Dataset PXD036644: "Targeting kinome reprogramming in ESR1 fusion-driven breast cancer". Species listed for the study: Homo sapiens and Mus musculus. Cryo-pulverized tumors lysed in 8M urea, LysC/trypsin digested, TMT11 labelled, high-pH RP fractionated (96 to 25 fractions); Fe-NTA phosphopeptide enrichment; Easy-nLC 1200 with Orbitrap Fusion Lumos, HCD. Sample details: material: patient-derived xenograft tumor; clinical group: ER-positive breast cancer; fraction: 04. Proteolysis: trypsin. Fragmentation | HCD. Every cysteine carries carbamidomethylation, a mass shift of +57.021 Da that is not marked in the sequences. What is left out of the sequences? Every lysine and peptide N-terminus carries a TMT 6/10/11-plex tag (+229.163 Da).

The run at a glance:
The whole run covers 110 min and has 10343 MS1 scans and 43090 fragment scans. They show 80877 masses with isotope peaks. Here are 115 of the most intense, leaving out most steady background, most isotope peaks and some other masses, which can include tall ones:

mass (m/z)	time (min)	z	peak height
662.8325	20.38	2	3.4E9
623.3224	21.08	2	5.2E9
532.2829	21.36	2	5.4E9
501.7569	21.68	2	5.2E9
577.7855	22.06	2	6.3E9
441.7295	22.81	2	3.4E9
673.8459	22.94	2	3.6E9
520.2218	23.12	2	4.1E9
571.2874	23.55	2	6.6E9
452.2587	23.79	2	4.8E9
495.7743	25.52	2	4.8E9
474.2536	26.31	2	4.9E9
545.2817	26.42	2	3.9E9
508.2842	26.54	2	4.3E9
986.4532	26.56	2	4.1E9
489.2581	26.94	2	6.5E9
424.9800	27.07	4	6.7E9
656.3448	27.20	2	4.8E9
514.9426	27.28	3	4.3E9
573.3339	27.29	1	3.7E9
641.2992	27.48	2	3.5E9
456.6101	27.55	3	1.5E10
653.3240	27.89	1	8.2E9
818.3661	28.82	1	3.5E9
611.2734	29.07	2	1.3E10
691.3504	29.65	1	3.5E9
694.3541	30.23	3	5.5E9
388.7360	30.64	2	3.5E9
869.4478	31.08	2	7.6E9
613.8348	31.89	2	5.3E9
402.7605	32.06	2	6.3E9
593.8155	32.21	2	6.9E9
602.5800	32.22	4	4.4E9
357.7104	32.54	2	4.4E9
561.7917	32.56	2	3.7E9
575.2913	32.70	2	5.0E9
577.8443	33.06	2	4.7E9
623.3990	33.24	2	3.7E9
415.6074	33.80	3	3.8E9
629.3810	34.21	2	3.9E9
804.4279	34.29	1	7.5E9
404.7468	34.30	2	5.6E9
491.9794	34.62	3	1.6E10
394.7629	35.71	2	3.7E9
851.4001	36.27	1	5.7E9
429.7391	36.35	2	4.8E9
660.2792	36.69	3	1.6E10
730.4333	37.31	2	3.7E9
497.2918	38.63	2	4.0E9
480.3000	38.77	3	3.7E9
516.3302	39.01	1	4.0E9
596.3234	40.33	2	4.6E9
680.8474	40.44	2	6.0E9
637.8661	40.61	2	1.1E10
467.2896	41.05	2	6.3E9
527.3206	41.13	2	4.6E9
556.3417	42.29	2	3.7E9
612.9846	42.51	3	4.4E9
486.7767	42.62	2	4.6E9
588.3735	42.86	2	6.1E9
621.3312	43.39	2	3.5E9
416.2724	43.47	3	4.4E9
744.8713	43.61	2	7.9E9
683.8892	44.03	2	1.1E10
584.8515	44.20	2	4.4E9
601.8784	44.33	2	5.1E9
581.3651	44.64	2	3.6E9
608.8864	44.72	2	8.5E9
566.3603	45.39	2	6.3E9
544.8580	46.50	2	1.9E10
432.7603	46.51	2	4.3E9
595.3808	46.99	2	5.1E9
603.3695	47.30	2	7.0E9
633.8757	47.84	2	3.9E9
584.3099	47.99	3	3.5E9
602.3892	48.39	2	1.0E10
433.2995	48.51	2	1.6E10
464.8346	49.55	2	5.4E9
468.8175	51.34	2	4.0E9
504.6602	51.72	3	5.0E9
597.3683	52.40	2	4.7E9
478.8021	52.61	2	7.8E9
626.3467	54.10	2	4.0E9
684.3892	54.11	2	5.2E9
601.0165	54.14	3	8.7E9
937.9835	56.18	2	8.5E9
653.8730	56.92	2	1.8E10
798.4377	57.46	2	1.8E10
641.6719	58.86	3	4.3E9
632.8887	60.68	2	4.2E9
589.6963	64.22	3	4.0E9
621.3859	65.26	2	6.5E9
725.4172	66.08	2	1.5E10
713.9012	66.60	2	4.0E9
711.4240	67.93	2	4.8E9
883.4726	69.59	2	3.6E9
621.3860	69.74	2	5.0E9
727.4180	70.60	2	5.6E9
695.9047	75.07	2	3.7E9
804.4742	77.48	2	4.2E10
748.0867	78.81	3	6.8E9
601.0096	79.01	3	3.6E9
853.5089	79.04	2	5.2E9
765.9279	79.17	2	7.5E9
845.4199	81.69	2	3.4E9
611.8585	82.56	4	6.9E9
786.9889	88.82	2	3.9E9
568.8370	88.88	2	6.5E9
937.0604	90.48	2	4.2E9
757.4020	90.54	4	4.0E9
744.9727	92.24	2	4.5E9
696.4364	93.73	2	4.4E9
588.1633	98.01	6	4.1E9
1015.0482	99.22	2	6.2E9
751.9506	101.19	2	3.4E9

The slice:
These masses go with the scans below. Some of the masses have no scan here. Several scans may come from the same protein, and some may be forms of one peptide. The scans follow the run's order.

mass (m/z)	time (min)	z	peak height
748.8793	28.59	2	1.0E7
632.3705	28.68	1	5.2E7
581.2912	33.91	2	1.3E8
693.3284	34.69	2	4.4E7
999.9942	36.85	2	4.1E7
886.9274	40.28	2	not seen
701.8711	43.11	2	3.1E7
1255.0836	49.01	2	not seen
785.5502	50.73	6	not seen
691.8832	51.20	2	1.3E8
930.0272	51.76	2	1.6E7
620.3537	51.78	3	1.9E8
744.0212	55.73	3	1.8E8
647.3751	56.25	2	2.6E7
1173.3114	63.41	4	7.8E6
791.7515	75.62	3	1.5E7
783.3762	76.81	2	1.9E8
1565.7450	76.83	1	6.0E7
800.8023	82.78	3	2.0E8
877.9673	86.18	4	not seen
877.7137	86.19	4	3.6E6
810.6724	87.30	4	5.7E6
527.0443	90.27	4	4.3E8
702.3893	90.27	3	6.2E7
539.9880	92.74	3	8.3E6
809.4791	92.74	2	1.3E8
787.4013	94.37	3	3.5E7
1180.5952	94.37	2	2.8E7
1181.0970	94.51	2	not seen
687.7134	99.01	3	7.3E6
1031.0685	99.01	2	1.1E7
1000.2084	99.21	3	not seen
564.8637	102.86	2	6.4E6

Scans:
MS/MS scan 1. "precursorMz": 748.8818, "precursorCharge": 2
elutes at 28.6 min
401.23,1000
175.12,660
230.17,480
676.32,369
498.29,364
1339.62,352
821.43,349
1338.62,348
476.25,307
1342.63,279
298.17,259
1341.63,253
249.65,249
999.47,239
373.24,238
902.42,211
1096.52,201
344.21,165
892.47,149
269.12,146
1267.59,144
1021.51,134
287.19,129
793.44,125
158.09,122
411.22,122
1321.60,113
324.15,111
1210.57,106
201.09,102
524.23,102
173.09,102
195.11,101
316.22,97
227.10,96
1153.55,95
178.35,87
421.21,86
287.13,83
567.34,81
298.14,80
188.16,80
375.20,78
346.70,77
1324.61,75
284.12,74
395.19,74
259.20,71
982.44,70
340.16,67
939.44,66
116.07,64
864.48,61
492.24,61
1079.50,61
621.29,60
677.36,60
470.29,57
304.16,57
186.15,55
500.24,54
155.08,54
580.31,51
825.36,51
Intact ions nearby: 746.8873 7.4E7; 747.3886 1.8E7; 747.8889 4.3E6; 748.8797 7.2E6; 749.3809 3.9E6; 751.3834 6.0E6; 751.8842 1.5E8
Best match: GGGPPPEAETAER
Chance of being right: 99%
Protein: Interferon regulatory factor 7 (IRF7, Q92985, Homo sapiens)
Fragment assignments:
| m/z | ion |
|---|---|
| 175.12 | y1 |
| 304.16 | y2 |
| 375.20 | y3 |
| 476.25 | y4 |
| 676.32 | y6 |
| 902.42 | y8 |
| 999.47 | y9 |
| 500.24 | y9++ |
| 1096.52 | y10 |
| 1153.55 | y11 |
| 1210.57 | y12 |
| 287.19 | b1 |
| 344.21 | b2 |
| 401.23 | b3 |
| 498.29 | b4 |
| 821.43 | b7 |
| 892.47 | b8 |
| 1021.51 | b9 |
| 158.09 | y1-NH3 |
| 287.13 | y2-NH3 |
| 982.44 | y9-NH3 |
| 1079.50 | y10-NH3 |
| 259.20 | a1 |
| 316.22 | a2 |
| 373.24 | a3 |
| 470.29 | a4 |
| 793.44 | a7 |
| 864.48 | a8 |
| 155.08 | int GP |
| 173.09 | int TA |
| 195.11 | int PP |
| 201.09 | int EA |
| 227.10 | int PE |
| 298.14 | int PEA |
| 324.15 | int PPE |
| 395.19 | int PPEA |
| 421.21 | int PPPE |
| 492.24 | int PPPEA |
| 524.23 | int PPEAE |
| 621.29 | int PPPEAE |
| 230.17 | cleaved tag |

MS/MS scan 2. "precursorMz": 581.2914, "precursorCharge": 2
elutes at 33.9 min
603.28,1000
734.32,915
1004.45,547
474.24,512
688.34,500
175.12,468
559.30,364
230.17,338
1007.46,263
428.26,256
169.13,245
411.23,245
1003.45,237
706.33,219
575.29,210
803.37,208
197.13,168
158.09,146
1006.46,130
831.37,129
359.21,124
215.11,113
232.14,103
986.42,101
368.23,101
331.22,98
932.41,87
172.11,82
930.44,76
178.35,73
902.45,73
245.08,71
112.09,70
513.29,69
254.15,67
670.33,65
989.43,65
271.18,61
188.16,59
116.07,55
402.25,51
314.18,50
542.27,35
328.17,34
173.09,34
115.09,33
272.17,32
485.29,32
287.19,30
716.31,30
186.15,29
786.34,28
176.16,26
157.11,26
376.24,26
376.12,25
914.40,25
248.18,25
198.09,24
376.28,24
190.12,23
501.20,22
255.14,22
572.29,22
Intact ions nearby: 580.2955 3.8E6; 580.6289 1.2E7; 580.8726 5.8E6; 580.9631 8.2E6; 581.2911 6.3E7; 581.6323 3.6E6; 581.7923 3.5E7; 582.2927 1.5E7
Best match: EDEMPVGR
Chance of being right: 99%
Protein: Receptor-type tyrosine-protein phosphatase F (PTPRF, P10586, Homo sapiens)
Fragment assignments:
| m/z | ion |
|---|---|
| 175.12 | y1 |
| 232.14 | y2 |
| 428.26 | y4 |
| 559.30 | y5 |
| 688.34 | y6 |
| 803.37 | y7 |
| 359.21 | b1 |
| 474.24 | b2 |
| 603.28 | b3 |
| 734.32 | b4 |
| 831.37 | b5 |
| 930.44 | b6 |
| 157.11 | y1-H2O |
| 158.09 | y1-NH3 |
| 215.11 | y2-NH3 |
| 314.18 | y3-NH3 |
| 411.23 | y4-NH3 |
| 542.27 | y5-NH3 |
| 670.33 | y6-H2O |
| 786.34 | y7-NH3 |
| 716.31 | b4-H2O |
| 331.22 | a1 |
| 575.29 | a3 |
| 706.33 | a4 |
| 902.45 | a6 |
| 572.29 | precursor-H2O++ |
| 169.13 | int PV-CO |
| 197.13 | int PV |
| 245.08 | int DE |
| 254.15 | int PVG |
| 328.17 | int MPV |
| 376.12 | int DEM |
| 112.09 | R-NH3 immonium |
| 230.17 | cleaved tag |

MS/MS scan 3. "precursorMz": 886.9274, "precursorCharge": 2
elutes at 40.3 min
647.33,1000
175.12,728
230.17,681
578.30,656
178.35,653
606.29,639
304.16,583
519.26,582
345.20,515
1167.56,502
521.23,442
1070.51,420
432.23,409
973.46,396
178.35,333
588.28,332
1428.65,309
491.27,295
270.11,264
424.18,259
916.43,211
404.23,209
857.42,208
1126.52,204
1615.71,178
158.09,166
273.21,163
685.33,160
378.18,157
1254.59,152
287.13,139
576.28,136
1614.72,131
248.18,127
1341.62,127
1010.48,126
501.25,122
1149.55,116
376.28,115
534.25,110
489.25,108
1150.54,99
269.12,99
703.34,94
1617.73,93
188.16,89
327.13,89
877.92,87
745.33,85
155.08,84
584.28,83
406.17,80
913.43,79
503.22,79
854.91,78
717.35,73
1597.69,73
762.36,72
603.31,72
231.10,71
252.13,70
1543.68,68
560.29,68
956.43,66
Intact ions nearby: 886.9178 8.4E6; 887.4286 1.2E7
Best match: DSSSPPGPGDLTEER
Chance of being right: 99%
Protein: Signal-induced proliferation-associated protein 1 (Sipa1, P46062, Mus musculus)
Fragment assignments:
| m/z | ion |
|---|---|
| 175.12 | y1 |
| 304.16 | y2 |
| 534.25 | y4 |
| 647.33 | y5 |
| 762.36 | y6 |
| 916.43 | y8 |
| 973.46 | y9 |
| 1070.51 | y10 |
| 1167.56 | y11 |
| 584.28 | y11++ |
| 1254.59 | y12 |
| 1341.62 | y13 |
| 1428.65 | y14 |
| 345.20 | b1 |
| 432.23 | b2 |
| 519.26 | b3 |
| 606.29 | b4 |
| 703.34 | b5 |
| 857.42 | b7 |
| 1126.52 | b10 |
| 158.09 | y1-NH3 |
| 287.13 | y2-NH3 |
| 745.33 | y6-NH3 |
| 956.43 | y9-NH3 |
| 1149.55 | y11-H2O |
| 1150.54 | y11-NH3 |
| 501.25 | b3-H2O |
| 588.28 | b4-H2O |
| 685.33 | b5-H2O |
| 404.23 | a2 |
| 491.27 | a3 |
| 578.30 | a4 |
| 877.92 | precursor-H2O++ |
| 155.08 | int PG |
| 231.10 | int TE |
| 252.13 | int PPG |
| 270.11 | int PGD |
| 327.13 | int GPGD |
| 424.18 | int PGPGD |
| 521.23 | int PPGPGD |
| 230.17 | cleaved tag |

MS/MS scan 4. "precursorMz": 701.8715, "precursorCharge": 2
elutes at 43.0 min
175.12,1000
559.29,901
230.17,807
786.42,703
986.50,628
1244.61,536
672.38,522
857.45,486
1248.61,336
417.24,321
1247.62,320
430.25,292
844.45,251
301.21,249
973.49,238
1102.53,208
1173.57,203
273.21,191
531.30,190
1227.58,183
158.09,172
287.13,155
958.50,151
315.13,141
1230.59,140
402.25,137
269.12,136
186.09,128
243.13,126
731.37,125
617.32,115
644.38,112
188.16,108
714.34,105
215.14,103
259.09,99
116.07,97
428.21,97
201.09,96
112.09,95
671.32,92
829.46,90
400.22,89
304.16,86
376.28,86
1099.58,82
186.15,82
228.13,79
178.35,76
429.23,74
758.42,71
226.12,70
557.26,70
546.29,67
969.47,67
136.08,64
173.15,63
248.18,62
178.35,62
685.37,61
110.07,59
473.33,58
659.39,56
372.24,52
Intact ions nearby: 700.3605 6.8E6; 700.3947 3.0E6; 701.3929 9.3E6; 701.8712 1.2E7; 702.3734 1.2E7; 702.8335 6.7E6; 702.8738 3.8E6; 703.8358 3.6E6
Best match: AEEINAEIER
Chance of being right: 99%
Protein: Guanylate-binding protein 9 (Gbp9, Q8BTS3, Mus musculus)
Fragment assignments:
| m/z | ion |
|---|---|
| 175.12 | y1 |
| 304.16 | y2 |
| 417.24 | y3 |
| 546.29 | y4 |
| 617.32 | y5 |
| 731.37 | y6 |
| 844.45 | y7 |
| 973.49 | y8 |
| 1102.53 | y9 |
| 301.21 | b1 |
| 430.25 | b2 |
| 559.29 | b3 |
| 672.38 | b4 |
| 786.42 | b5 |
| 857.45 | b6 |
| 986.50 | b7 |
| 1099.58 | b8 |
| 158.09 | y1-NH3 |
| 287.13 | y2-NH3 |
| 400.22 | y3-NH3 |
| 714.34 | y6-NH3 |
| 969.47 | b7-NH3 |
| 273.21 | a1 |
| 402.25 | a2 |
| 531.30 | a3 |
| 644.38 | a4 |
| 758.42 | a5 |
| 829.46 | a6 |
| 958.50 | a7 |
| 186.09 | int NA |
| 201.09 | int AE |
| 215.14 | int EI-CO |
| 228.13 | int IN |
| 243.13 | int EI |
| 259.09 | int EE |
| 315.13 | int NAE |
| 428.21 | int EINA |
| 112.09 | R-NH3 immonium |
| 230.17 | cleaved tag |

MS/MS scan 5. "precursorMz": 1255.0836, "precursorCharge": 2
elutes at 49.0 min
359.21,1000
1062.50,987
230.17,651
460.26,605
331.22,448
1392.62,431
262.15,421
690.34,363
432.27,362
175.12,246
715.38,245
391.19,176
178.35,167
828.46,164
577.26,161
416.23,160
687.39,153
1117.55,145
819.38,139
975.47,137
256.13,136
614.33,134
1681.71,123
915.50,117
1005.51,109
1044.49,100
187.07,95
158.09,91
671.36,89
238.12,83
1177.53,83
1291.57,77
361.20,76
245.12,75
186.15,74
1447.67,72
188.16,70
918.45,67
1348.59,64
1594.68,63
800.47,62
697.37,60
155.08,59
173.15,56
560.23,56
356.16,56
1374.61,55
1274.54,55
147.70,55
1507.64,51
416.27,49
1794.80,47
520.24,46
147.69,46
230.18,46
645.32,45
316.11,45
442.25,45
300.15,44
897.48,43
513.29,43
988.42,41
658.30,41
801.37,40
Best match: ETPGTLSSDTNDSGVELGEESR
Chance of being right: 99%
Protein: Transforming acidic coiled-coil-containing protein 1 (TACC1, O75410, Homo sapiens)
Fragment assignments:
| m/z | ion |
|---|---|
| 175.12 | y1 |
| 262.15 | y2 |
| 391.19 | y3 |
| 520.24 | y4 |
| 577.26 | y5 |
| 690.34 | y6 |
| 819.38 | y7 |
| 918.45 | y8 |
| 975.47 | y9 |
| 1062.50 | y10 |
| 1177.53 | y11 |
| 1291.57 | y12 |
| 1392.62 | y13 |
| 1507.64 | y14 |
| 1594.68 | y15 |
| 1681.71 | y16 |
| 1794.80 | y17 |
| 359.21 | b1 |
| 460.26 | b2 |
| 614.33 | b4 |
| 715.38 | b5 |
| 828.46 | b6 |
| 915.50 | b7 |
| 1117.55 | b9 |
| 1447.67 | b12 |
| 158.09 | y1-NH3 |
| 245.12 | y2-NH3 |
| 560.23 | y5-NH3 |
| 801.37 | y7-H2O |
| 1044.49 | y10-H2O |
| 1274.54 | y12-NH3 |
| 1374.61 | y13-H2O |
| 442.25 | b2-H2O |
| 697.37 | b5-H2O |
| 897.48 | b7-H2O |
| 331.22 | a1 |
| 432.27 | a2 |
| 687.39 | a5 |
| 800.47 | a6 |
| 155.08 | int PG |
| 187.07 | int GE |
| 238.12 | int TPG-H2O |
| 256.13 | int TPG |
| 300.15 | int ELG |
| 316.11 | int GEE |
| 230.17 | cleaved tag |

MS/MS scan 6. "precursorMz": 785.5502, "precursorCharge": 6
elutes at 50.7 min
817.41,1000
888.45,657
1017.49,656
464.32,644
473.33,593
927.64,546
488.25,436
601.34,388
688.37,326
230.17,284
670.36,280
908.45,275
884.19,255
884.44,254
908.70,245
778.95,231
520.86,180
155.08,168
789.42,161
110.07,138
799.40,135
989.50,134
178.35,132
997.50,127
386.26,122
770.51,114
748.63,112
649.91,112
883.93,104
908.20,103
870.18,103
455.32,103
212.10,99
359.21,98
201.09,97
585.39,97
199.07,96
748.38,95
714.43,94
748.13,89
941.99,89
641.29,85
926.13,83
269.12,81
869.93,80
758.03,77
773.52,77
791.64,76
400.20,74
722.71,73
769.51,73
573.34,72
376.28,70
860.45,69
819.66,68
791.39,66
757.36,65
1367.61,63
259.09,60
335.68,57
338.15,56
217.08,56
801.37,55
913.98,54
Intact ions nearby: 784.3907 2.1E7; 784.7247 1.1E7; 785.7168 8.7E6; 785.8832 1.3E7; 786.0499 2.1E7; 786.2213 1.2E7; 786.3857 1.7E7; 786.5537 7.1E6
Best match: EEISEAEP(+15.99)GGGSSGDGRPPEESTQEMMEEEEEIPKPK as its M+3 isotope
Chance of being right: 50%
Close rivals: EEISEAEPGGGSSGDGRPPEESTQEM(+15.99)MEEEEEIPKPK as its M+3 isotope, 15%; EEISEAEPGGGSSGDGRPPEESTQEMM(+15.99)EEEEEIPKPK as its M+3 isotope, 15%
Protein: Eukaryotic peptide chain release factor GTP-binding subunit ERF3A (Gspt1, Q8R050, Mus musculus), if the peptide is right
Fragment assignments for the leading candidate:
| m/z | ion |
|---|---|
| 376.28 | y1 |
| 473.33 | y2 |
| 927.64 | y4 |
| 464.32 | y4++ |
| 520.86 | y5++ |
| 585.39 | y6++ |
| 649.91 | y7++ |
| 714.43 | y8++ |
| 778.95 | y9++ |
| 884.44 | y18+++ |
| 359.21 | b1 |
| 488.25 | b2 |
| 601.34 | b3 |
| 688.37 | b4 |
| 817.41 | b5 |
| 888.45 | b6 |
| 1017.49 | b7 |
| 455.32 | y2-H2O |
| 670.36 | b4-H2O |
| 799.40 | b5-H2O |
| 573.34 | a3 |
| 789.42 | a5 |
| 860.45 | a6 |
| 989.50 | a7 |
| 199.07 | int SE-H2O |
| 201.09 | int EA |
| 217.08 | int SE |
| 259.09 | int EE |
| 230.17 | cleaved tag |

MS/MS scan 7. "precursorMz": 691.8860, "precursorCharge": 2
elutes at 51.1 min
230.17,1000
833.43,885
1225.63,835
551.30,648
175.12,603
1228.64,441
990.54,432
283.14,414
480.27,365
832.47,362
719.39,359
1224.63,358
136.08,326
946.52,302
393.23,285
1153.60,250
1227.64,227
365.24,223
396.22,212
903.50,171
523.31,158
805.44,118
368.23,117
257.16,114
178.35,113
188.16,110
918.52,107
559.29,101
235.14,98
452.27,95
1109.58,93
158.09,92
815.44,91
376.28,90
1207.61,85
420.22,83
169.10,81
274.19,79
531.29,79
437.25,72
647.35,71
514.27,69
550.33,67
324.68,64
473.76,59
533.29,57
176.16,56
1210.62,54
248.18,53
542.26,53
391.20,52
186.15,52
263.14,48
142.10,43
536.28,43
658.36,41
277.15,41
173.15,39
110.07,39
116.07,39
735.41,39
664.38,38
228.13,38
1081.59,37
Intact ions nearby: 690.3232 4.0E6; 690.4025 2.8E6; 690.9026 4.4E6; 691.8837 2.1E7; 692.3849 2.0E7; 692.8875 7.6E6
Best match: YSAPANLYVR
Chance of being right: 99%
Protein: Receptor-type tyrosine-protein phosphatase F (PTPRF, P10586, Homo sapiens) (or a close relative)
Fragment assignments:
| m/z | ion |
|---|---|
| 175.12 | y1 |
| 274.19 | y2 |
| 437.25 | y3 |
| 550.33 | y4 |
| 664.38 | y5 |
| 735.41 | y6 |
| 832.47 | y7 |
| 903.50 | y8 |
| 990.54 | y9 |
| 393.23 | b1 |
| 480.27 | b2 |
| 551.30 | b3 |
| 719.39 | b5 |
| 833.43 | b6 |
| 946.52 | b7 |
| 1109.58 | b8 |
| 158.09 | y1-NH3 |
| 257.16 | y2-NH3 |
| 420.22 | y3-NH3 |
| 647.35 | y5-NH3 |
| 533.29 | b3-H2O |
| 365.24 | a1 |
| 452.27 | a2 |
| 523.31 | a3 |
| 805.44 | a6 |
| 918.52 | a7 |
| 1081.59 | a8 |
| 169.10 | int AP |
| 228.13 | int NL |
| 235.14 | int YV-CO |
| 263.14 | int YV |
| 277.15 | int LY |
| 283.14 | int PAN |
| 391.20 | int NLY |
| 396.22 | int PANL |
| 559.29 | int PANLY |
| 658.36 | int PANLYV |
| 136.08 | Y immonium |
| 230.17 | cleaved tag |

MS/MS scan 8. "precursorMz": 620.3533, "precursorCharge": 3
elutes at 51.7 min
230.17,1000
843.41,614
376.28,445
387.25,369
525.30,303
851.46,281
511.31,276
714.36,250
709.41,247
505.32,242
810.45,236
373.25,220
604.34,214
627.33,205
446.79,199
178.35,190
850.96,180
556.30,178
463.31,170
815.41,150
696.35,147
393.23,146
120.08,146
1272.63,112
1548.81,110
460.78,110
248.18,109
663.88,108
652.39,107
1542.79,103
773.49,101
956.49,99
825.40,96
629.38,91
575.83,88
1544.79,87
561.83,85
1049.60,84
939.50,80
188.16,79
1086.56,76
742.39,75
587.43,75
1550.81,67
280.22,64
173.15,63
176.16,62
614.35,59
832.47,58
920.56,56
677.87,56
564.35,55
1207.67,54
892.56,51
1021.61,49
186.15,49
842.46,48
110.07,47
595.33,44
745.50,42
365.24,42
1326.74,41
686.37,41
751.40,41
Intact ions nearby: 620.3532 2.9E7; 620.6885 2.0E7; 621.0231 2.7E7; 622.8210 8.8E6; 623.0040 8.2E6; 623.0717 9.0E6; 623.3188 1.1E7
Best match: KGEFETGFEK
Chance of being right: 99%
Protein: Eukaryotic peptide chain release factor GTP-binding subunit ERF3A (Gspt1, Q8R050, Mus musculus) (or a close relative)
Fragment assignments:
| m/z | ion |
|---|---|
| 376.28 | y1 |
| 505.32 | y2 |
| 652.39 | y3 |
| 709.41 | y4 |
| 810.45 | y5 |
| 939.50 | y6 |
| 1086.56 | y7 |
| 1272.63 | y9 |
| 587.43 | b1 |
| 773.49 | b3 |
| 387.25 | b3++ |
| 920.56 | b4 |
| 460.78 | b4++ |
| 1049.60 | b5 |
| 525.30 | b5++ |
| 575.83 | b6++ |
| 1207.67 | b7 |
| 604.34 | b7++ |
| 677.87 | b8++ |
| 742.39 | b9++ |
| 595.33 | b7-H2O++ |
| 745.50 | a3 |
| 892.56 | a4 |
| 1021.61 | a5 |
| 614.35 | precursor-H2O+++ |
| 120.08 | F immonium |
| 230.17 | cleaved tag |

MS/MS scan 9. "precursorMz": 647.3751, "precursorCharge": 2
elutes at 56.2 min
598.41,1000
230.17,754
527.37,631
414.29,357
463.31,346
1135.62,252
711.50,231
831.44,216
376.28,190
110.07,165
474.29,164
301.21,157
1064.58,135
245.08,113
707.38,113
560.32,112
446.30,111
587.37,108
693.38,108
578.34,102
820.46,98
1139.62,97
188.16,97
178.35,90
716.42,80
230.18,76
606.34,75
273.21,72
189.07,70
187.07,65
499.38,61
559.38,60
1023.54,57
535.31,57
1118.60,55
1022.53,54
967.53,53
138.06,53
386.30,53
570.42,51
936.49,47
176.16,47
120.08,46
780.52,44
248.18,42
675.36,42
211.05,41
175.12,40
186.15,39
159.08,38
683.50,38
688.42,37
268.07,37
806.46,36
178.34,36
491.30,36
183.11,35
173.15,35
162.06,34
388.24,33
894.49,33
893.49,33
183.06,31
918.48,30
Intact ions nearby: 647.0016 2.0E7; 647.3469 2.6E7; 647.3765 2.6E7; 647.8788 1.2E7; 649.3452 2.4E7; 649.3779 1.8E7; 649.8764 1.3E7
Best match: PFLEDSK
Chance of being right: 99%
Protein: Large ribosomal subunit protein uL10m (MRPL10, Q7Z7H8, Homo sapiens)
Fragment assignments:
| m/z | ion |
|---|---|
| 376.28 | y1 |
| 463.31 | y2 |
| 578.34 | y3 |
| 707.38 | y4 |
| 820.46 | y5 |
| 967.53 | y6 |
| 474.29 | b2 |
| 587.37 | b3 |
| 716.42 | b4 |
| 831.44 | b5 |
| 918.48 | b6 |
| 560.32 | y3-H2O |
| 446.30 | a2 |
| 559.38 | a3 |
| 688.42 | a4 |
| 120.08 | F immonium |
| 230.17 | cleaved tag |

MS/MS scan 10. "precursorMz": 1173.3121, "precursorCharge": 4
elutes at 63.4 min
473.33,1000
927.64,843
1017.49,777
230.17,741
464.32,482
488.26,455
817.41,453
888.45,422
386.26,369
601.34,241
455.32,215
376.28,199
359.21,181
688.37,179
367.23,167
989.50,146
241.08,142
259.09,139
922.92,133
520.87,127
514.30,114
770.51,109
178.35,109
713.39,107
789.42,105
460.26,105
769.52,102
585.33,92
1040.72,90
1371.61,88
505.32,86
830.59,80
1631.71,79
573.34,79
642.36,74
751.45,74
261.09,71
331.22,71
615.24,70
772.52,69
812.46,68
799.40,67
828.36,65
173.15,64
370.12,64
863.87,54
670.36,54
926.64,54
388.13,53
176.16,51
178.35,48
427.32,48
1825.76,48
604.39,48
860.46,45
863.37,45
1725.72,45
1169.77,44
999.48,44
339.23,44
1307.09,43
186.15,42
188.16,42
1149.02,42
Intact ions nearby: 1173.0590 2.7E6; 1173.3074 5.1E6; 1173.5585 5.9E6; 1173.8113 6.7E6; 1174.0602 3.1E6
Best match: EEISEAEPGGGSSGDGRPPEESTQEMMEEEEEIPKPK as its M+1 isotope
Chance of being right: 99%
Protein: Eukaryotic peptide chain release factor GTP-binding subunit ERF3A (Gspt1, Q8R050, Mus musculus)
Fragment assignments:
| m/z | ion |
|---|---|
| 376.28 | y1 |
| 473.33 | y2 |
| 830.59 | y3 |
| 927.64 | y4 |
| 464.32 | y4++ |
| 1040.72 | y5 |
| 520.87 | y5++ |
| 1169.77 | y6 |
| 359.21 | b1 |
| 488.26 | b2 |
| 601.34 | b3 |
| 688.37 | b4 |
| 817.41 | b5 |
| 888.45 | b6 |
| 1017.49 | b7 |
| 1631.71 | b15 |
| 922.92 | b17++ |
| 1149.02 | b21++ |
| 1307.09 | b24++ |
| 1371.61 | b25++ |
| 455.32 | y2-H2O |
| 670.36 | b4-H2O |
| 799.40 | b5-H2O |
| 999.48 | b7-H2O |
| 331.22 | a1 |
| 460.26 | a2 |
| 573.34 | a3 |
| 789.42 | a5 |
| 860.46 | a6 |
| 989.50 | a7 |
| 241.08 | int EE-H2O |
| 259.09 | int EE |
| 261.09 | int EM |
| 370.12 | int EEE-H2O |
| 388.13 | int EEE |
| 230.17 | cleaved tag |

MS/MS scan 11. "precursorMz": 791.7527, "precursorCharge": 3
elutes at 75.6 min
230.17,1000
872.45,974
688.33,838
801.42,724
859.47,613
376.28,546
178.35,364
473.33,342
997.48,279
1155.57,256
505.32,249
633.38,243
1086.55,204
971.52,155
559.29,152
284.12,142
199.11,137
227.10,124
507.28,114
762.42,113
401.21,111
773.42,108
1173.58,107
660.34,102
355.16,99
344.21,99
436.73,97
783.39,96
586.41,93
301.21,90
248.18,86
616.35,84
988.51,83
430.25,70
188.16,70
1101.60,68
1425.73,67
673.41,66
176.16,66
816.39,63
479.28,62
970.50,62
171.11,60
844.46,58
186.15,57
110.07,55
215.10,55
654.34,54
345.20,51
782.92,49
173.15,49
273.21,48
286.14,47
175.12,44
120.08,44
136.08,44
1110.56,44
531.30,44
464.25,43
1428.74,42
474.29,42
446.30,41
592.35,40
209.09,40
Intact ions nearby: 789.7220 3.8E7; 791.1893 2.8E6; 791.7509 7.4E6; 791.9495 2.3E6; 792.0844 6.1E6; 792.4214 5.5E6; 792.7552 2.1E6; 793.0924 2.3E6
Best match: AEEELAVDSVLEPEQEK
Chance of being right: 99%
Protein: Eukaryotic translation initiation factor 4 gamma 3 (Eif4g3, Q80XI3, Mus musculus)
Fragment assignments:
| m/z | ion |
|---|---|
| 376.28 | y1 |
| 505.32 | y2 |
| 633.38 | y3 |
| 762.42 | y4 |
| 859.47 | y5 |
| 988.51 | y6 |
| 1101.60 | y7 |
| 301.21 | b1 |
| 430.25 | b2 |
| 559.29 | b3 |
| 688.33 | b4 |
| 801.42 | b5 |
| 872.45 | b6 |
| 971.52 | b7 |
| 1086.55 | b8 |
| 1173.58 | b9 |
| 616.35 | y3-NH3 |
| 970.50 | y6-H2O |
| 1155.57 | b9-H2O |
| 273.21 | a1 |
| 531.30 | a3 |
| 660.34 | a4 |
| 773.42 | a5 |
| 844.46 | a6 |
| 171.11 | int AV |
| 199.11 | int EP-CO |
| 209.09 | int EP-H2O |
| 215.10 | int VD |
| 227.10 | int EP |
| 286.14 | int AVD |
| 355.16 | int PEQ |
| 230.17 | cleaved tag |

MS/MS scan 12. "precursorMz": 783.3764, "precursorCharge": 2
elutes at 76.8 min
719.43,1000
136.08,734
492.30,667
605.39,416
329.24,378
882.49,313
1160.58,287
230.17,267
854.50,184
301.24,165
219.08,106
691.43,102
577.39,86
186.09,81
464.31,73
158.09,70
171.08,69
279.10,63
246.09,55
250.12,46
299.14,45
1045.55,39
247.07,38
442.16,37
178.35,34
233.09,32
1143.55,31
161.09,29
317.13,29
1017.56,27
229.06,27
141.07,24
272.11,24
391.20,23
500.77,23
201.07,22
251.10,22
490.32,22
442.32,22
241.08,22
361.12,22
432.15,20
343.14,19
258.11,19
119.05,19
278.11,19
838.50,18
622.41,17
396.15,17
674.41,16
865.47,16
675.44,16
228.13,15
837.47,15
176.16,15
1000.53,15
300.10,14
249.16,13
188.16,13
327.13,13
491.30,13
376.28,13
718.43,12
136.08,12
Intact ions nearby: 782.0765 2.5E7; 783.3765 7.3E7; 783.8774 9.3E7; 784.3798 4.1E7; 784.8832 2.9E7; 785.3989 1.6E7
Best match: VYINYYDMNAA
Chance of being right: 99%
Protein: Macrophage migration inhibitory factor (MIF, P14174, Homo sapiens)
Fragment assignments:
| m/z | ion |
|---|---|
| 161.09 | y2 |
| 329.24 | b1 |
| 492.30 | b2 |
| 605.39 | b3 |
| 719.43 | b4 |
| 882.49 | b5 |
| 1045.55 | b6 |
| 1160.58 | b7 |
| 258.11 | y3-NH3 |
| 865.47 | b5-NH3 |
| 1143.55 | b7-NH3 |
| 301.24 | a1 |
| 464.31 | a2 |
| 577.39 | a3 |
| 691.43 | a4 |
| 854.50 | a5 |
| 1017.56 | a6 |
| 158.09 | int NA-CO |
| 186.09 | int NA |
| 219.08 | int DM-CO |
| 228.13 | int IN |
| 246.09 | int MN |
| 247.07 | int DM |
| 250.12 | int NY-CO |
| 251.10 | int YD-CO |
| 278.11 | int NY |
| 279.10 | int YD |
| 299.14 | int YY-CO |
| 317.13 | int MNA |
| 327.13 | int YY |
| 361.12 | int DMN |
| 391.20 | int YIN |
| 432.15 | int DMNA |
| 442.16 | int YYD |
| 136.08 | Y immonium |
| 230.17 | cleaved tag |

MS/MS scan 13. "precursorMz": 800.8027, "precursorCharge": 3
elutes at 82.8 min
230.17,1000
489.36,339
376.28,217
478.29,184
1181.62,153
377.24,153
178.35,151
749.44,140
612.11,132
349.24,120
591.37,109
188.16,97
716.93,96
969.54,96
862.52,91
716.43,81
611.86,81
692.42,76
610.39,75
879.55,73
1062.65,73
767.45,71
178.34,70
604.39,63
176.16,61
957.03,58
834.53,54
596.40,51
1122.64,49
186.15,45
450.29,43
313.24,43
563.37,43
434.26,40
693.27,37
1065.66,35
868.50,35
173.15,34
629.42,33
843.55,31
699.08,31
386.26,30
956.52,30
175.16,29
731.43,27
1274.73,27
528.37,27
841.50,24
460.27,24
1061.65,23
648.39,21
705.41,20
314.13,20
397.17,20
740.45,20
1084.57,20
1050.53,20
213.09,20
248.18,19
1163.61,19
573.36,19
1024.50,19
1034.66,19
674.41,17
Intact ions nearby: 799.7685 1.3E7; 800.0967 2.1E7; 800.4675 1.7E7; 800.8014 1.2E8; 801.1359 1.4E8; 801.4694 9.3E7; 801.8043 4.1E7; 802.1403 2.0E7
Best match: FTLTGLKPDTTYDIK
Chance of being right: 99%
Protein: Receptor-type tyrosine-protein phosphatase F (PTPRF, P10586, Homo sapiens)
Fragment assignments:
| m/z | ion |
|---|---|
| 376.28 | y1 |
| 489.36 | y2 |
| 604.39 | y3 |
| 767.45 | y4 |
| 868.50 | y5 |
| 969.54 | y6 |
| 1084.57 | y7 |
| 1181.62 | y8 |
| 377.24 | b1 |
| 478.29 | b2 |
| 591.37 | b3 |
| 692.42 | b4 |
| 749.44 | b5 |
| 862.52 | b6 |
| 610.39 | b7++ |
| 716.43 | b9++ |
| 956.52 | b13++ |
| 1163.61 | y8-H2O |
| 460.27 | b2-H2O |
| 573.36 | b3-H2O |
| 674.41 | b4-H2O |
| 731.43 | b5-H2O |
| 349.24 | a1 |
| 450.29 | a2 |
| 563.37 | a3 |
| 834.53 | a6 |
| 213.09 | int PD |
| 314.13 | int PDT |
| 528.37 | int GLK |
| 629.42 | int TGLK |
| 693.27 | int PDTTYD |
| 230.17 | cleaved tag |
| 716.93 | b9++ M+1 |
| 957.03 | b13++ M+1 |

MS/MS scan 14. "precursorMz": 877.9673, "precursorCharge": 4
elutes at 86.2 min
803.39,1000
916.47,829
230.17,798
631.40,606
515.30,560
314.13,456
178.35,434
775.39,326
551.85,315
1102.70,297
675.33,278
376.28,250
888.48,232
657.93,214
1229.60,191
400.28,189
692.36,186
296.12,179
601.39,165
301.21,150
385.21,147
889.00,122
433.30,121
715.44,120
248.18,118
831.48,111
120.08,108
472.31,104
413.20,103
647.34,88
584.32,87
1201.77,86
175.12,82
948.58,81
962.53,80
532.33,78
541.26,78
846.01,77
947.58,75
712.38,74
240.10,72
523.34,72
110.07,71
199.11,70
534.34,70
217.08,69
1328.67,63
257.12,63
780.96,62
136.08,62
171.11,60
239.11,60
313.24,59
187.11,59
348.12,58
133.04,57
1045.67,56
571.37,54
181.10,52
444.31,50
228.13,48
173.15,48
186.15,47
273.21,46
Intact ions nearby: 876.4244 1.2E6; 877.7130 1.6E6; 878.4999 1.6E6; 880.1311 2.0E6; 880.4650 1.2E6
Best match: AVDCQLPTDVQQFDTMDLVGGKPTGK as its M+1 isotope
Chance of being right: 98%
Protein: von Willebrand factor D and EGF domain-containing protein (VWDE, Q8N2E2, Homo sapiens)
Fragment assignments:
| m/z | ion |
|---|---|
| 376.28 | y1 |
| 433.30 | y2 |
| 534.34 | y3 |
| 631.40 | y4 |
| 1045.67 | y6 |
| 523.34 | y6++ |
| 1102.70 | y7 |
| 551.85 | y7++ |
| 1201.77 | y8 |
| 601.39 | y8++ |
| 657.93 | y9++ |
| 715.44 | y10++ |
| 780.96 | y11++ |
| 831.48 | y12++ |
| 889.00 | y13++ |
| 962.53 | y14++ |
| 301.21 | b1 |
| 400.28 | b2 |
| 515.30 | b3 |
| 675.33 | b4 |
| 803.39 | b5 |
| 916.47 | b6 |
| 1229.60 | b9 |
| 1328.67 | b10 |
| 273.21 | a1 |
| 647.34 | a4 |
| 775.39 | a5 |
| 888.48 | a6 |
| 171.11 | int PT-CO |
| 181.10 | int PT-H2O |
| 199.11 | int PT |
| 217.08 | int TD |
| 228.13 | int VQ |
| 257.12 | int QQ |
| 296.12 | int PTD-H2O |
| 314.13 | int PTD |
| 348.12 | int DTM |
| 385.21 | int DLVG |
| 413.20 | int PTDV |
| 472.31 | int GGK |
| 541.26 | int PTDVQ |
| 571.37 | int VGGK |
| 120.08 | F immonium |
| 133.04 | C(cam) immonium |
| 230.17 | cleaved tag |

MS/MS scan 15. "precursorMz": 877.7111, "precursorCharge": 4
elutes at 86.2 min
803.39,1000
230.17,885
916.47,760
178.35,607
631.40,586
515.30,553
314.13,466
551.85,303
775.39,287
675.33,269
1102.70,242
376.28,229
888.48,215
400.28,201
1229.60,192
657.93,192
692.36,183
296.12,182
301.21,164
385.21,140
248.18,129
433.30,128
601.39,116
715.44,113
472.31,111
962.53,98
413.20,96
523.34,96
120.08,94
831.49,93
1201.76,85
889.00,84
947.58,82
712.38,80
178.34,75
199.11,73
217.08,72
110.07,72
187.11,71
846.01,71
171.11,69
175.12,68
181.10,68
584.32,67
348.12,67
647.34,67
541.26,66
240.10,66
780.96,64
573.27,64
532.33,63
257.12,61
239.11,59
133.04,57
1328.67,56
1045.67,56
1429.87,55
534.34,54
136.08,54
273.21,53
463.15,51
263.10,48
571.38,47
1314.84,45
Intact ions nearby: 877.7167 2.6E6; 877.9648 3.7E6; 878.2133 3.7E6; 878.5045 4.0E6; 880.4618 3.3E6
Best match: AVDCQLPTDVQQFDTMDLVGGKPTGK
Chance of being right: 99%
Protein: von Willebrand factor D and EGF domain-containing protein (VWDE, Q8N2E2, Homo sapiens)
Fragment assignments:
| m/z | ion |
|---|---|
| 376.28 | y1 |
| 433.30 | y2 |
| 534.34 | y3 |
| 631.40 | y4 |
| 1045.67 | y6 |
| 523.34 | y6++ |
| 1102.70 | y7 |
| 551.85 | y7++ |
| 1201.76 | y8 |
| 601.39 | y8++ |
| 1314.84 | y9 |
| 657.93 | y9++ |
| 1429.87 | y10 |
| 715.44 | y10++ |
| 780.96 | y11++ |
| 831.49 | y12++ |
| 889.00 | y13++ |
| 962.53 | y14++ |
| 301.21 | b1 |
| 400.28 | b2 |
| 515.30 | b3 |
| 675.33 | b4 |
| 803.39 | b5 |
| 916.47 | b6 |
| 1229.60 | b9 |
| 1328.67 | b10 |
| 273.21 | a1 |
| 647.34 | a4 |
| 775.39 | a5 |
| 888.48 | a6 |
| 171.11 | int PT-CO |
| 181.10 | int PT-H2O |
| 199.11 | int PT |
| 217.08 | int TD |
| 257.12 | int QQ |
| 263.10 | int FD |
| 296.12 | int PTD-H2O |
| 314.13 | int PTD |
| 348.12 | int DTM |
| 385.21 | int DLVG |
| 413.20 | int PTDV |
| 463.15 | int DTMD |
| 472.31 | int GGK |
| 541.26 | int PTDVQ |
| 571.38 | int VGGK |
| 120.08 | F immonium |
| 133.04 | C(cam) immonium |
| 230.17 | cleaved tag |

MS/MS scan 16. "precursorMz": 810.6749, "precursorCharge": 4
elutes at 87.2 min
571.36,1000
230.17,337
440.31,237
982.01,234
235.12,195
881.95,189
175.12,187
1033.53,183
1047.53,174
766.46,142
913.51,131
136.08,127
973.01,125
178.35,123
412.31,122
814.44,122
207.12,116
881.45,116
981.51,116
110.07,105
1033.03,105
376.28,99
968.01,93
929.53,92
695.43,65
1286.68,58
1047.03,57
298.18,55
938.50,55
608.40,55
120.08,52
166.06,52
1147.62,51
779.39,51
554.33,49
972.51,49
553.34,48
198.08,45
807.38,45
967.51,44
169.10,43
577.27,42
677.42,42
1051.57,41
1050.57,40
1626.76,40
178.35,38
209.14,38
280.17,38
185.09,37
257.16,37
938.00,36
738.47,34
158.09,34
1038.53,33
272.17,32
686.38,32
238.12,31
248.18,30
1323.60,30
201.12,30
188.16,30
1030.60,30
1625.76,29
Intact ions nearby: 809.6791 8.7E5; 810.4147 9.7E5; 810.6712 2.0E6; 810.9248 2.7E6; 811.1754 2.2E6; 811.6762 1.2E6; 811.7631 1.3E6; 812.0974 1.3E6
Best match: PLPASAYIEDGRFDLSMPHVQDPSLVR
Chance of being right: 99%
Protein: Receptor-type tyrosine-protein phosphatase F (PTPRF, P10586, Homo sapiens)
Fragment assignments:
| m/z | ion |
|---|---|
| 175.12 | y1 |
| 571.36 | y5 |
| 686.38 | y6 |
| 814.44 | y7 |
| 913.51 | y8 |
| 1050.57 | y9 |
| 1147.62 | y10 |
| 440.31 | b2 |
| 608.40 | b4 |
| 695.43 | b5 |
| 766.46 | b6 |
| 929.53 | b7 |
| 1286.68 | b10 |
| 881.45 | b14++ |
| 938.00 | b15++ |
| 981.51 | b16++ |
| 1047.03 | b17++ |
| 158.09 | y1-NH3 |
| 257.16 | y2-NH3 |
| 553.34 | y5-H2O |
| 554.33 | y5-NH3 |
| 1033.53 | y9-NH3 |
| 677.42 | b5-H2O |
| 972.51 | b16-H2O++ |
| 973.01 | b16-NH3++ |
| 1038.53 | b17-NH3++ |
| 412.31 | a2 |
| 738.47 | a6 |
| 169.10 | int PA |
| 185.09 | int PS |
| 201.12 | int LS |
| 207.12 | int PH-CO |
| 235.12 | int PH |
| 280.17 | int PSL-H2O |
| 298.18 | int PSL |
| 577.27 | int PHVQD |
| 110.07 | H immonium |
| 120.08 | F immonium |
| 136.08 | Y immonium |
| 230.17 | cleaved tag |
| 881.95 | b14++ M+1 |
| 938.50 | b15++ M+1 |
| 982.01 | b16++ M+1 |
| 1051.57 | y9 M+1 |

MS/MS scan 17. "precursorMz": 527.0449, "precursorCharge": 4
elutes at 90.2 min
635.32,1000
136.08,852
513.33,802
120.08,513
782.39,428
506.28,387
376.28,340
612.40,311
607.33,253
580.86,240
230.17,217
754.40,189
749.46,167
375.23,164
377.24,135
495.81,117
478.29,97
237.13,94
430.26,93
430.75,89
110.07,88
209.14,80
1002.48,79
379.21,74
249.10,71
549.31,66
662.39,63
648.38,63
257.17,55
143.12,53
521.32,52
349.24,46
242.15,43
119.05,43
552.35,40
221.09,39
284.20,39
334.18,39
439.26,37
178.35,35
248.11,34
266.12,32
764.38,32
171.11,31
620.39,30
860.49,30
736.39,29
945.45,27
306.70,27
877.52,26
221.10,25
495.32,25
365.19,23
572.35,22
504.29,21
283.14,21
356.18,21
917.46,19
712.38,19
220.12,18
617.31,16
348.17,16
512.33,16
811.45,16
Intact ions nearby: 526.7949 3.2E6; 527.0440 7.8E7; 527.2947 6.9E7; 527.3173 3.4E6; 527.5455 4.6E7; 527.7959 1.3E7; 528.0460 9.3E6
Best match: FEEFYGLLQHVHK
Chance of being right: 99%
Protein: Partitioning defective 6 homolog beta (PARD6B, Q9BYG5, Homo sapiens)
Fragment assignments:
| m/z | ion |
|---|---|
| 376.28 | y1 |
| 513.33 | y2 |
| 257.17 | y2++ |
| 612.40 | y3 |
| 306.70 | y3++ |
| 749.46 | y4 |
| 375.23 | y4++ |
| 877.52 | y5 |
| 439.26 | y5++ |
| 495.81 | y6++ |
| 552.35 | y7++ |
| 580.86 | y8++ |
| 662.39 | y9++ |
| 377.24 | b1 |
| 506.28 | b2 |
| 635.32 | b3 |
| 782.39 | b4 |
| 945.45 | b5 |
| 1002.48 | b6 |
| 495.32 | y2-H2O |
| 860.49 | y5-NH3 |
| 430.75 | y5-NH3++ |
| 572.35 | y8-NH3++ |
| 617.31 | b3-H2O |
| 764.38 | b4-H2O |
| 349.24 | a1 |
| 478.29 | a2 |
| 607.33 | a3 |
| 754.40 | a4 |
| 917.46 | a5 |
| 143.12 | int GL-CO |
| 171.11 | int GL |
| 209.14 | int HV-CO |
| 221.09 | int YG |
| 237.13 | int HV |
| 242.15 | int LQ |
| 266.12 | int QH |
| 284.20 | int GLL |
| 334.18 | int YGL |
| 365.19 | int QHV |
| 379.21 | int LQH |
| 110.07 | H immonium |
| 120.08 | F immonium |
| 136.08 | Y immonium |
| 230.17 | cleaved tag |

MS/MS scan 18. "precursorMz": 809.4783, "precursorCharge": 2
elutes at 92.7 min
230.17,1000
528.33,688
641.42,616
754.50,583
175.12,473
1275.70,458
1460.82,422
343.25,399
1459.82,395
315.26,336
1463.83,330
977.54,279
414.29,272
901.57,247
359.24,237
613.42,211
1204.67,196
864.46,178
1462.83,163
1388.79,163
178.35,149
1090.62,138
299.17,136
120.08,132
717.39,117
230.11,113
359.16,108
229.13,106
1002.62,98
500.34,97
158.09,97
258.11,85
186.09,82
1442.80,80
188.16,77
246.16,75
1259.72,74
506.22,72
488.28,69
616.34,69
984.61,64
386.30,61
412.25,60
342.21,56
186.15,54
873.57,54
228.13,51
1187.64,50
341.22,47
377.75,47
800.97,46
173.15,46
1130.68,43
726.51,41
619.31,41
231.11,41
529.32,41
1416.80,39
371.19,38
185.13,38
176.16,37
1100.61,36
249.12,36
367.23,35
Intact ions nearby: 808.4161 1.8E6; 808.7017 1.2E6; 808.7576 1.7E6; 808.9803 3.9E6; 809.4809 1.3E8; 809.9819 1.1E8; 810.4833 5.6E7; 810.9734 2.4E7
Best match: LANILFTQELAR
Chance of being right: 99%
Protein: Retinol dehydrogenase 11 (RDH11, Q8TC12, Homo sapiens)
Fragment assignments:
| m/z | ion |
|---|---|
| 175.12 | y1 |
| 246.16 | y2 |
| 359.24 | y3 |
| 488.28 | y4 |
| 616.34 | y5 |
| 717.39 | y6 |
| 864.46 | y7 |
| 977.54 | y8 |
| 1090.62 | y9 |
| 1204.67 | y10 |
| 1275.70 | y11 |
| 343.25 | b1 |
| 414.29 | b2 |
| 528.33 | b3 |
| 641.42 | b4 |
| 754.50 | b5 |
| 901.57 | b6 |
| 1002.62 | b7 |
| 1130.68 | b8 |
| 1259.72 | b9 |
| 158.09 | y1-NH3 |
| 229.13 | y2-NH3 |
| 342.21 | y3-NH3 |
| 1187.64 | y10-NH3 |
| 984.61 | b7-H2O |
| 315.26 | a1 |
| 386.30 | a2 |
| 500.34 | a3 |
| 613.42 | a4 |
| 726.51 | a5 |
| 873.57 | a6 |
| 800.97 | precursor-NH3++ |
| 185.13 | int LA |
| 186.09 | int AN |
| 228.13 | int NI |
| 230.11 | int TQ |
| 231.11 | int FT-H2O |
| 249.12 | int FT |
| 258.11 | int QE |
| 299.17 | int ANI |
| 341.22 | int NIL |
| 359.16 | int TQE |
| 371.19 | int QEL |
| 412.25 | int ANIL |
| 506.22 | int FTQE |
| 120.08 | F immonium |
| 230.17 | cleaved tag |

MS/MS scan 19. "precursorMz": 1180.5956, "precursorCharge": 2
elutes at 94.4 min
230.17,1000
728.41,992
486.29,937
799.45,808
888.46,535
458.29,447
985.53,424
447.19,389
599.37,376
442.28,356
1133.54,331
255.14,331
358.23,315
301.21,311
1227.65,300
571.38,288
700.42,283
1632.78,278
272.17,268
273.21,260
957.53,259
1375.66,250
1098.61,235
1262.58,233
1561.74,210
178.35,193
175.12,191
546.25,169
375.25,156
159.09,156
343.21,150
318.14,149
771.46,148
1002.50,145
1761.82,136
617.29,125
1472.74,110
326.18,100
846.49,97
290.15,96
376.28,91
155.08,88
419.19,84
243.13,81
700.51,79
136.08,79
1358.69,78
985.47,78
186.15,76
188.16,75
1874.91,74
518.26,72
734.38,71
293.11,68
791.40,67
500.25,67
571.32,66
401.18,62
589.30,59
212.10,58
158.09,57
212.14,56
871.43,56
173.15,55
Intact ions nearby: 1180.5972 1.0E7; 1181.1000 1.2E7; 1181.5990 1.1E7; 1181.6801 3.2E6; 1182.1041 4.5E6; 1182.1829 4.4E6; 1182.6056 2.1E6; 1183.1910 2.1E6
Best match: AGQLEAWLEMNPGYEVAPR
Chance of being right: 99%
Protein: SWI/SNF-related matrix-associated actin-dependent regulator of chromatin subfamily A member 4 (SMARCA4, P51532, Homo sapiens)
Fragment assignments:
| m/z | ion |
|---|---|
| 175.12 | y1 |
| 272.17 | y2 |
| 343.21 | y3 |
| 442.28 | y4 |
| 571.32 | y5 |
| 734.38 | y6 |
| 791.40 | y7 |
| 888.46 | y8 |
| 1002.50 | y9 |
| 1133.54 | y10 |
| 1262.58 | y11 |
| 1375.66 | y12 |
| 1561.74 | y13 |
| 1632.78 | y14 |
| 1761.82 | y15 |
| 1874.91 | y16 |
| 301.21 | b1 |
| 358.23 | b2 |
| 486.29 | b3 |
| 599.37 | b4 |
| 728.41 | b5 |
| 799.45 | b6 |
| 985.53 | b7 |
| 1098.61 | b8 |
| 1227.65 | b9 |
| 1358.69 | b10 |
| 1472.74 | b11 |
| 158.09 | y1-NH3 |
| 255.14 | y2-NH3 |
| 326.18 | y3-NH3 |
| 871.43 | y8-NH3 |
| 985.47 | y9-NH3 |
| 273.21 | a1 |
| 458.29 | a3 |
| 571.38 | a4 |
| 700.42 | a5 |
| 771.46 | a6 |
| 957.53 | a7 |
| 155.08 | int PG |
| 212.10 | int NP |
| 243.13 | int LE |
| 293.11 | int YE |
| 318.14 | int PGY |
| 447.19 | int PGYE |
| 500.25 | int LEAW |
| 546.25 | int PGYEV |
| 617.29 | int PGYEVA |
| 136.08 | Y immonium |
| 159.09 | W immonium |
| 230.17 | cleaved tag |

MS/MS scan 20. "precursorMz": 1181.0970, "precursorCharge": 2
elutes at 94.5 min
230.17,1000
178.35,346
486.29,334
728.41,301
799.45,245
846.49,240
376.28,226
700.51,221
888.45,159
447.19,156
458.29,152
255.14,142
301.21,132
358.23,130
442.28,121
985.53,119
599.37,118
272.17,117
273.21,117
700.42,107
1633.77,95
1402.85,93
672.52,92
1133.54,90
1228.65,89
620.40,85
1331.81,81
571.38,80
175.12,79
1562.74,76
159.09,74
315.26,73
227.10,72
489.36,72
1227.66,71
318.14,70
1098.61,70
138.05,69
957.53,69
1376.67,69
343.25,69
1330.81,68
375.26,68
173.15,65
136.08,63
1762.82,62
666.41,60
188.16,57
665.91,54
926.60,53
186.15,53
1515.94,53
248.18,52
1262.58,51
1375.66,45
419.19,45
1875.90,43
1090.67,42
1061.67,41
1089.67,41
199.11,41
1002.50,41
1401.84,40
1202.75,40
Best match: AGQLEAWLEMNPGYEVAPR as its M+1 isotope
Chance of being right: 99%
Protein: SWI/SNF-related matrix-associated actin-dependent regulator of chromatin subfamily A member 4 (SMARCA4, P51532, Homo sapiens)
Fragment assignments:
| m/z | ion |
|---|---|
| 175.12 | y1 |
| 272.17 | y2 |
| 442.28 | y4 |
| 888.45 | y8 |
| 1002.50 | y9 |
| 1133.54 | y10 |
| 1262.58 | y11 |
| 1375.66 | y12 |
| 301.21 | b1 |
| 358.23 | b2 |
| 486.29 | b3 |
| 599.37 | b4 |
| 728.41 | b5 |
| 799.45 | b6 |
| 985.53 | b7 |
| 1098.61 | b8 |
| 1227.66 | b9 |
| 255.14 | y2-NH3 |
| 273.21 | a1 |
| 458.29 | a3 |
| 571.38 | a4 |
| 700.42 | a5 |
| 957.53 | a7 |
| 318.14 | int PGY |
| 447.19 | int PGYE |
| 136.08 | Y immonium |
| 159.09 | W immonium |
| 230.17 | cleaved tag |
| 1228.65 | b9 M+1 |
| 1376.67 | y12 M+1 |

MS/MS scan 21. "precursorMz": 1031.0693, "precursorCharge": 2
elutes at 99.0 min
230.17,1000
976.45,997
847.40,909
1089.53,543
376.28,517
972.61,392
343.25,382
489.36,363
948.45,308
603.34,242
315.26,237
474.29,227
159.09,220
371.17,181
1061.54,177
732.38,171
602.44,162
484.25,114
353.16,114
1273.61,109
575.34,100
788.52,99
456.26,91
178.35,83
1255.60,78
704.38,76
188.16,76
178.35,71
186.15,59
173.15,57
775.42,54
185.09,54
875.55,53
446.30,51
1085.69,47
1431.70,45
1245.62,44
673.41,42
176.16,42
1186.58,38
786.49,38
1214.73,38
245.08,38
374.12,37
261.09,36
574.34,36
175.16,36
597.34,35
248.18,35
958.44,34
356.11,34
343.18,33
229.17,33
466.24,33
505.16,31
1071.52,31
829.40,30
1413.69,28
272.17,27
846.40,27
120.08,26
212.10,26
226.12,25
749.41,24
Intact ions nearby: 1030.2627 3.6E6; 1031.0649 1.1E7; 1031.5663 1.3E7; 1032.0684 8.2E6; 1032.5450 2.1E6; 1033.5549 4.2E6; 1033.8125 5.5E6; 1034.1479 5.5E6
Best match: LMEEDELPSWIIK
Chance of being right: 99%
Protein: SWI/SNF-related matrix-associated actin-dependent regulator of chromatin subfamily A member 4 (SMARCA4, P51532, Homo sapiens) (or a close relative)
Fragment assignments:
| m/z | ion |
|---|---|
| 376.28 | y1 |
| 489.36 | y2 |
| 602.44 | y3 |
| 788.52 | y4 |
| 875.55 | y5 |
| 972.61 | y6 |
| 1085.69 | y7 |
| 1214.73 | y8 |
| 343.25 | b1 |
| 474.29 | b2 |
| 603.34 | b3 |
| 732.38 | b4 |
| 847.40 | b5 |
| 976.45 | b6 |
| 1089.53 | b7 |
| 1186.58 | b8 |
| 1273.61 | b9 |
| 829.40 | b5-H2O |
| 958.44 | b6-H2O |
| 1071.52 | b7-H2O |
| 1255.60 | b9-H2O |
| 315.26 | a1 |
| 446.30 | a2 |
| 575.34 | a3 |
| 704.38 | a4 |
| 948.45 | a6 |
| 1061.54 | a7 |
| 1245.62 | a9 |
| 185.09 | int PS |
| 245.08 | int ED |
| 261.09 | int ME |
| 353.16 | int PSW-H2O |
| 356.11 | int EED-H2O |
| 371.17 | int PSW |
| 374.12 | int EED |
| 484.25 | int LPSW |
| 505.16 | int MEED |
| 597.34 | int PSWII |
| 159.09 | W immonium |
| 230.17 | cleaved tag |

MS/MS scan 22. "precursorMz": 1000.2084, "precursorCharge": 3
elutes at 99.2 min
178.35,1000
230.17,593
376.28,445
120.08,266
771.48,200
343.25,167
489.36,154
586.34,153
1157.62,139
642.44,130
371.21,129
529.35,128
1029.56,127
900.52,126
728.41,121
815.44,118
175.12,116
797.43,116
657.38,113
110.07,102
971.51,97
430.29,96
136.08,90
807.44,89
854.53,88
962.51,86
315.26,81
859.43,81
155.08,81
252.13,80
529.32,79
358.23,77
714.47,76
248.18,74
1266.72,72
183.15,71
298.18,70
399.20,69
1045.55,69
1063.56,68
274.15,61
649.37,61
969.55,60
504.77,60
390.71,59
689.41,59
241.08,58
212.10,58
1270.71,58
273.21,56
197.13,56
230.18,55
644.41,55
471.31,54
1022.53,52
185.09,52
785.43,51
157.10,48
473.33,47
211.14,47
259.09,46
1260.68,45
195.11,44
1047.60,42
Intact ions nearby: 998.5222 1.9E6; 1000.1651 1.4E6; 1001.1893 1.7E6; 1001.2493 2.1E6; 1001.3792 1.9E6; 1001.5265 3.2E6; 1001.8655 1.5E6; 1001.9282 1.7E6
Best match: LSVLEEEQLPPGFPSIDM(+15.99)GPQLK
Chance of being right: 99%
Protein: Receptor-type tyrosine-protein phosphatase F (PTPRF, P10586, Homo sapiens)
Fragment assignments:
| m/z | ion |
|---|---|
| 376.28 | y1 |
| 489.36 | y2 |
| 714.47 | y4 |
| 343.25 | b1 |
| 430.29 | b2 |
| 529.35 | b3 |
| 642.44 | b4 |
| 771.48 | b5 |
| 900.52 | b6 |
| 1029.56 | b7 |
| 1157.62 | b8 |
| 1270.71 | b9 |
| 854.53 | y6-CH4SO |
| 969.55 | y7-CH4SO |
| 1266.72 | y10-CH4SO |
| 807.44 | y13-H2O++ |
| 315.26 | a1 |
| 252.13 | int PPG |
| 298.18 | int PSI |
| 399.20 | int PPGF |
| 120.08 | F immonium |
| 230.17 | cleaved tag |

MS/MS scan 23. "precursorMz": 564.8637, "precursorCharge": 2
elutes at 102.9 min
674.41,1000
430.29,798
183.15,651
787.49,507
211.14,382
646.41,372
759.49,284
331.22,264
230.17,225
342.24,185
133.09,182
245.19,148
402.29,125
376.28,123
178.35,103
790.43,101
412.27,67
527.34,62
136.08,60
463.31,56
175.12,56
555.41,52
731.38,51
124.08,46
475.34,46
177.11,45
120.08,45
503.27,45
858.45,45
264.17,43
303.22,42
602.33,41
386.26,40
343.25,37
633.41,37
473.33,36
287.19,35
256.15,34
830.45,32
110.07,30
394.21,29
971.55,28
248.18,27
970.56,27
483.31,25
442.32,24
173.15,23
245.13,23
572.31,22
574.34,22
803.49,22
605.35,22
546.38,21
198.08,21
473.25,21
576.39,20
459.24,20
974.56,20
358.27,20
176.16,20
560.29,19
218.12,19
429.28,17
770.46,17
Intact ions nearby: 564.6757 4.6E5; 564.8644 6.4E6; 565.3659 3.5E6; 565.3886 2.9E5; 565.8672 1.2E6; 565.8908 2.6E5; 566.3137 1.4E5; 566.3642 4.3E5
Best match: TVPFLPLL
Chance of being right: 98%
Protein: Large ribosomal subunit protein uL10m (MRPL10, Q7Z7H8, Homo sapiens)
Fragment assignments:
| m/z | ion |
|---|---|
| 245.19 | y2 |
| 342.24 | y3 |
| 331.22 | b1 |
| 430.29 | b2 |
| 527.34 | b3 |
| 674.41 | b4 |
| 787.49 | b5 |
| 412.27 | b2-H2O |
| 303.22 | a1 |
| 402.29 | a2 |
| 646.41 | a4 |
| 759.49 | a5 |
| 183.15 | int LP-CO |
| 211.14 | int LP |
| 245.13 | int PF |
| 120.08 | F immonium |
| 230.17 | cleaved tag |

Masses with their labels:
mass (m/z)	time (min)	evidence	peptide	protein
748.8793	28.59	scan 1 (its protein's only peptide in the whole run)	GGGPPPEAETAER	IRF7 (rests on one peptide)
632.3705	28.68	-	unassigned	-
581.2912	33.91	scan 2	EDEMPVGR	PTPRF
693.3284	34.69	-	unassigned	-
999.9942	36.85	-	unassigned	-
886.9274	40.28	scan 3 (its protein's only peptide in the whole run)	DSSSPPGPGDLTEER	Sipa1 (rests on one peptide)
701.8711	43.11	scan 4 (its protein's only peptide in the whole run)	AEEINAEIER	Gbp9 (rests on one peptide)
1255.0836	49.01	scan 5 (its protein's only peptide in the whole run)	ETPGTLSSDTNDSGVELGEESR	TACC1 (rests on one peptide)
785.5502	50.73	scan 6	EEISEAEP(+15.99)GGGSSGDGRPPEESTQEMMEEEEEIPKPK as its M+3 isotope (uncertain)	Gspt1, if the peptide is right
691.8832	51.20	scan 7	YSAPANLYVR	PTPRF (or a close relative)
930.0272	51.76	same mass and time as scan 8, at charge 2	KGEFETGFEK	Gspt1 (or a close relative)
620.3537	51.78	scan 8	KGEFETGFEK	Gspt1 (or a close relative)
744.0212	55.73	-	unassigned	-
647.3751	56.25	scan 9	PFLEDSK	MRPL10
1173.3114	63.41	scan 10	EEISEAEPGGGSSGDGRPPEESTQEMMEEEEEIPKPK as its M+1 isotope	Gspt1
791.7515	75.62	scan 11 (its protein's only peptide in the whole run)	AEEELAVDSVLEPEQEK	Eif4g3 (rests on one peptide)
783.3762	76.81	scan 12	VYINYYDMNAA	MIF
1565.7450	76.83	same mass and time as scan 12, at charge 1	VYINYYDMNAA	MIF
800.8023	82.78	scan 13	FTLTGLKPDTTYDIK	PTPRF
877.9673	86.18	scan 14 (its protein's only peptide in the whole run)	AVDCQLPTDVQQFDTMDLVGGKPTGK as its M+1 isotope	VWDE (rests on one peptide)
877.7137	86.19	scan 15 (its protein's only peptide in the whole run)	AVDCQLPTDVQQFDTMDLVGGKPTGK	VWDE (rests on one peptide)
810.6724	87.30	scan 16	PLPASAYIEDGRFDLSMPHVQDPSLVR	PTPRF
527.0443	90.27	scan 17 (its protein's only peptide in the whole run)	FEEFYGLLQHVHK	PARD6B (rests on one peptide)
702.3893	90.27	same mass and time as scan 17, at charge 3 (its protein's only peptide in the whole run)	FEEFYGLLQHVHK	PARD6B (rests on one peptide)
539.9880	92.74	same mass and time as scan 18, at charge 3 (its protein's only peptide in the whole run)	LANILFTQELAR	RDH11 (rests on one peptide)
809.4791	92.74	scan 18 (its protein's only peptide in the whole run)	LANILFTQELAR	RDH11 (rests on one peptide)
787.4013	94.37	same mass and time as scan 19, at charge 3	AGQLEAWLEMNPGYEVAPR	SMARCA4
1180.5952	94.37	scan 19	AGQLEAWLEMNPGYEVAPR	SMARCA4
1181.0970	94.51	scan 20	AGQLEAWLEMNPGYEVAPR as its M+1 isotope	SMARCA4
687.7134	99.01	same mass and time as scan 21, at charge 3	LMEEDELPSWIIK	SMARCA4 (or a close relative)
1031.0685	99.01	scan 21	LMEEDELPSWIIK	SMARCA4 (or a close relative)
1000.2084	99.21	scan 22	LSVLEEEQLPPGFPSIDM(+15.99)GPQLK	PTPRF
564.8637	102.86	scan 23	TVPFLPLL	MRPL10

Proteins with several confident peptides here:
- Scans 2, 7, 13, 16 and 22: 5 peptides of Receptor-type tyrosine-protein phosphatase F (PTPRF, P10586, Homo sapiens). These scans cover residues 122-144, 217-226, 275-282, 973-987 and 1104-1130 of its 1907 residues. 1 of the peptides could also come from a close relative.
- Scans 8 and 10: 2 peptides of Eukaryotic peptide chain release factor GTP-binding subunit ERF3A (Gspt1, Q8R050, Mus musculus). These scans cover residues 162-198 and 324-333 of its 636 residues. 1 of the peptides could also come from a close relative. Scan 6 may belong here too.
- Scans 9 and 23: 2 peptides of Large ribosomal subunit protein uL10m (MRPL10, Q7Z7H8, Homo sapiens). These scans cover residues 133-139 and 170-177 of its 261 residues.
- Scans 19, 20 and 21: 2 peptides of SWI/SNF-related matrix-associated actin-dependent regulator of chromatin subfamily A member 4 (SMARCA4, P51532, Homo sapiens). These scans cover residues 636-654 and 1337-1349 of its 1647 residues. 1 of the peptides could also come from a close relative.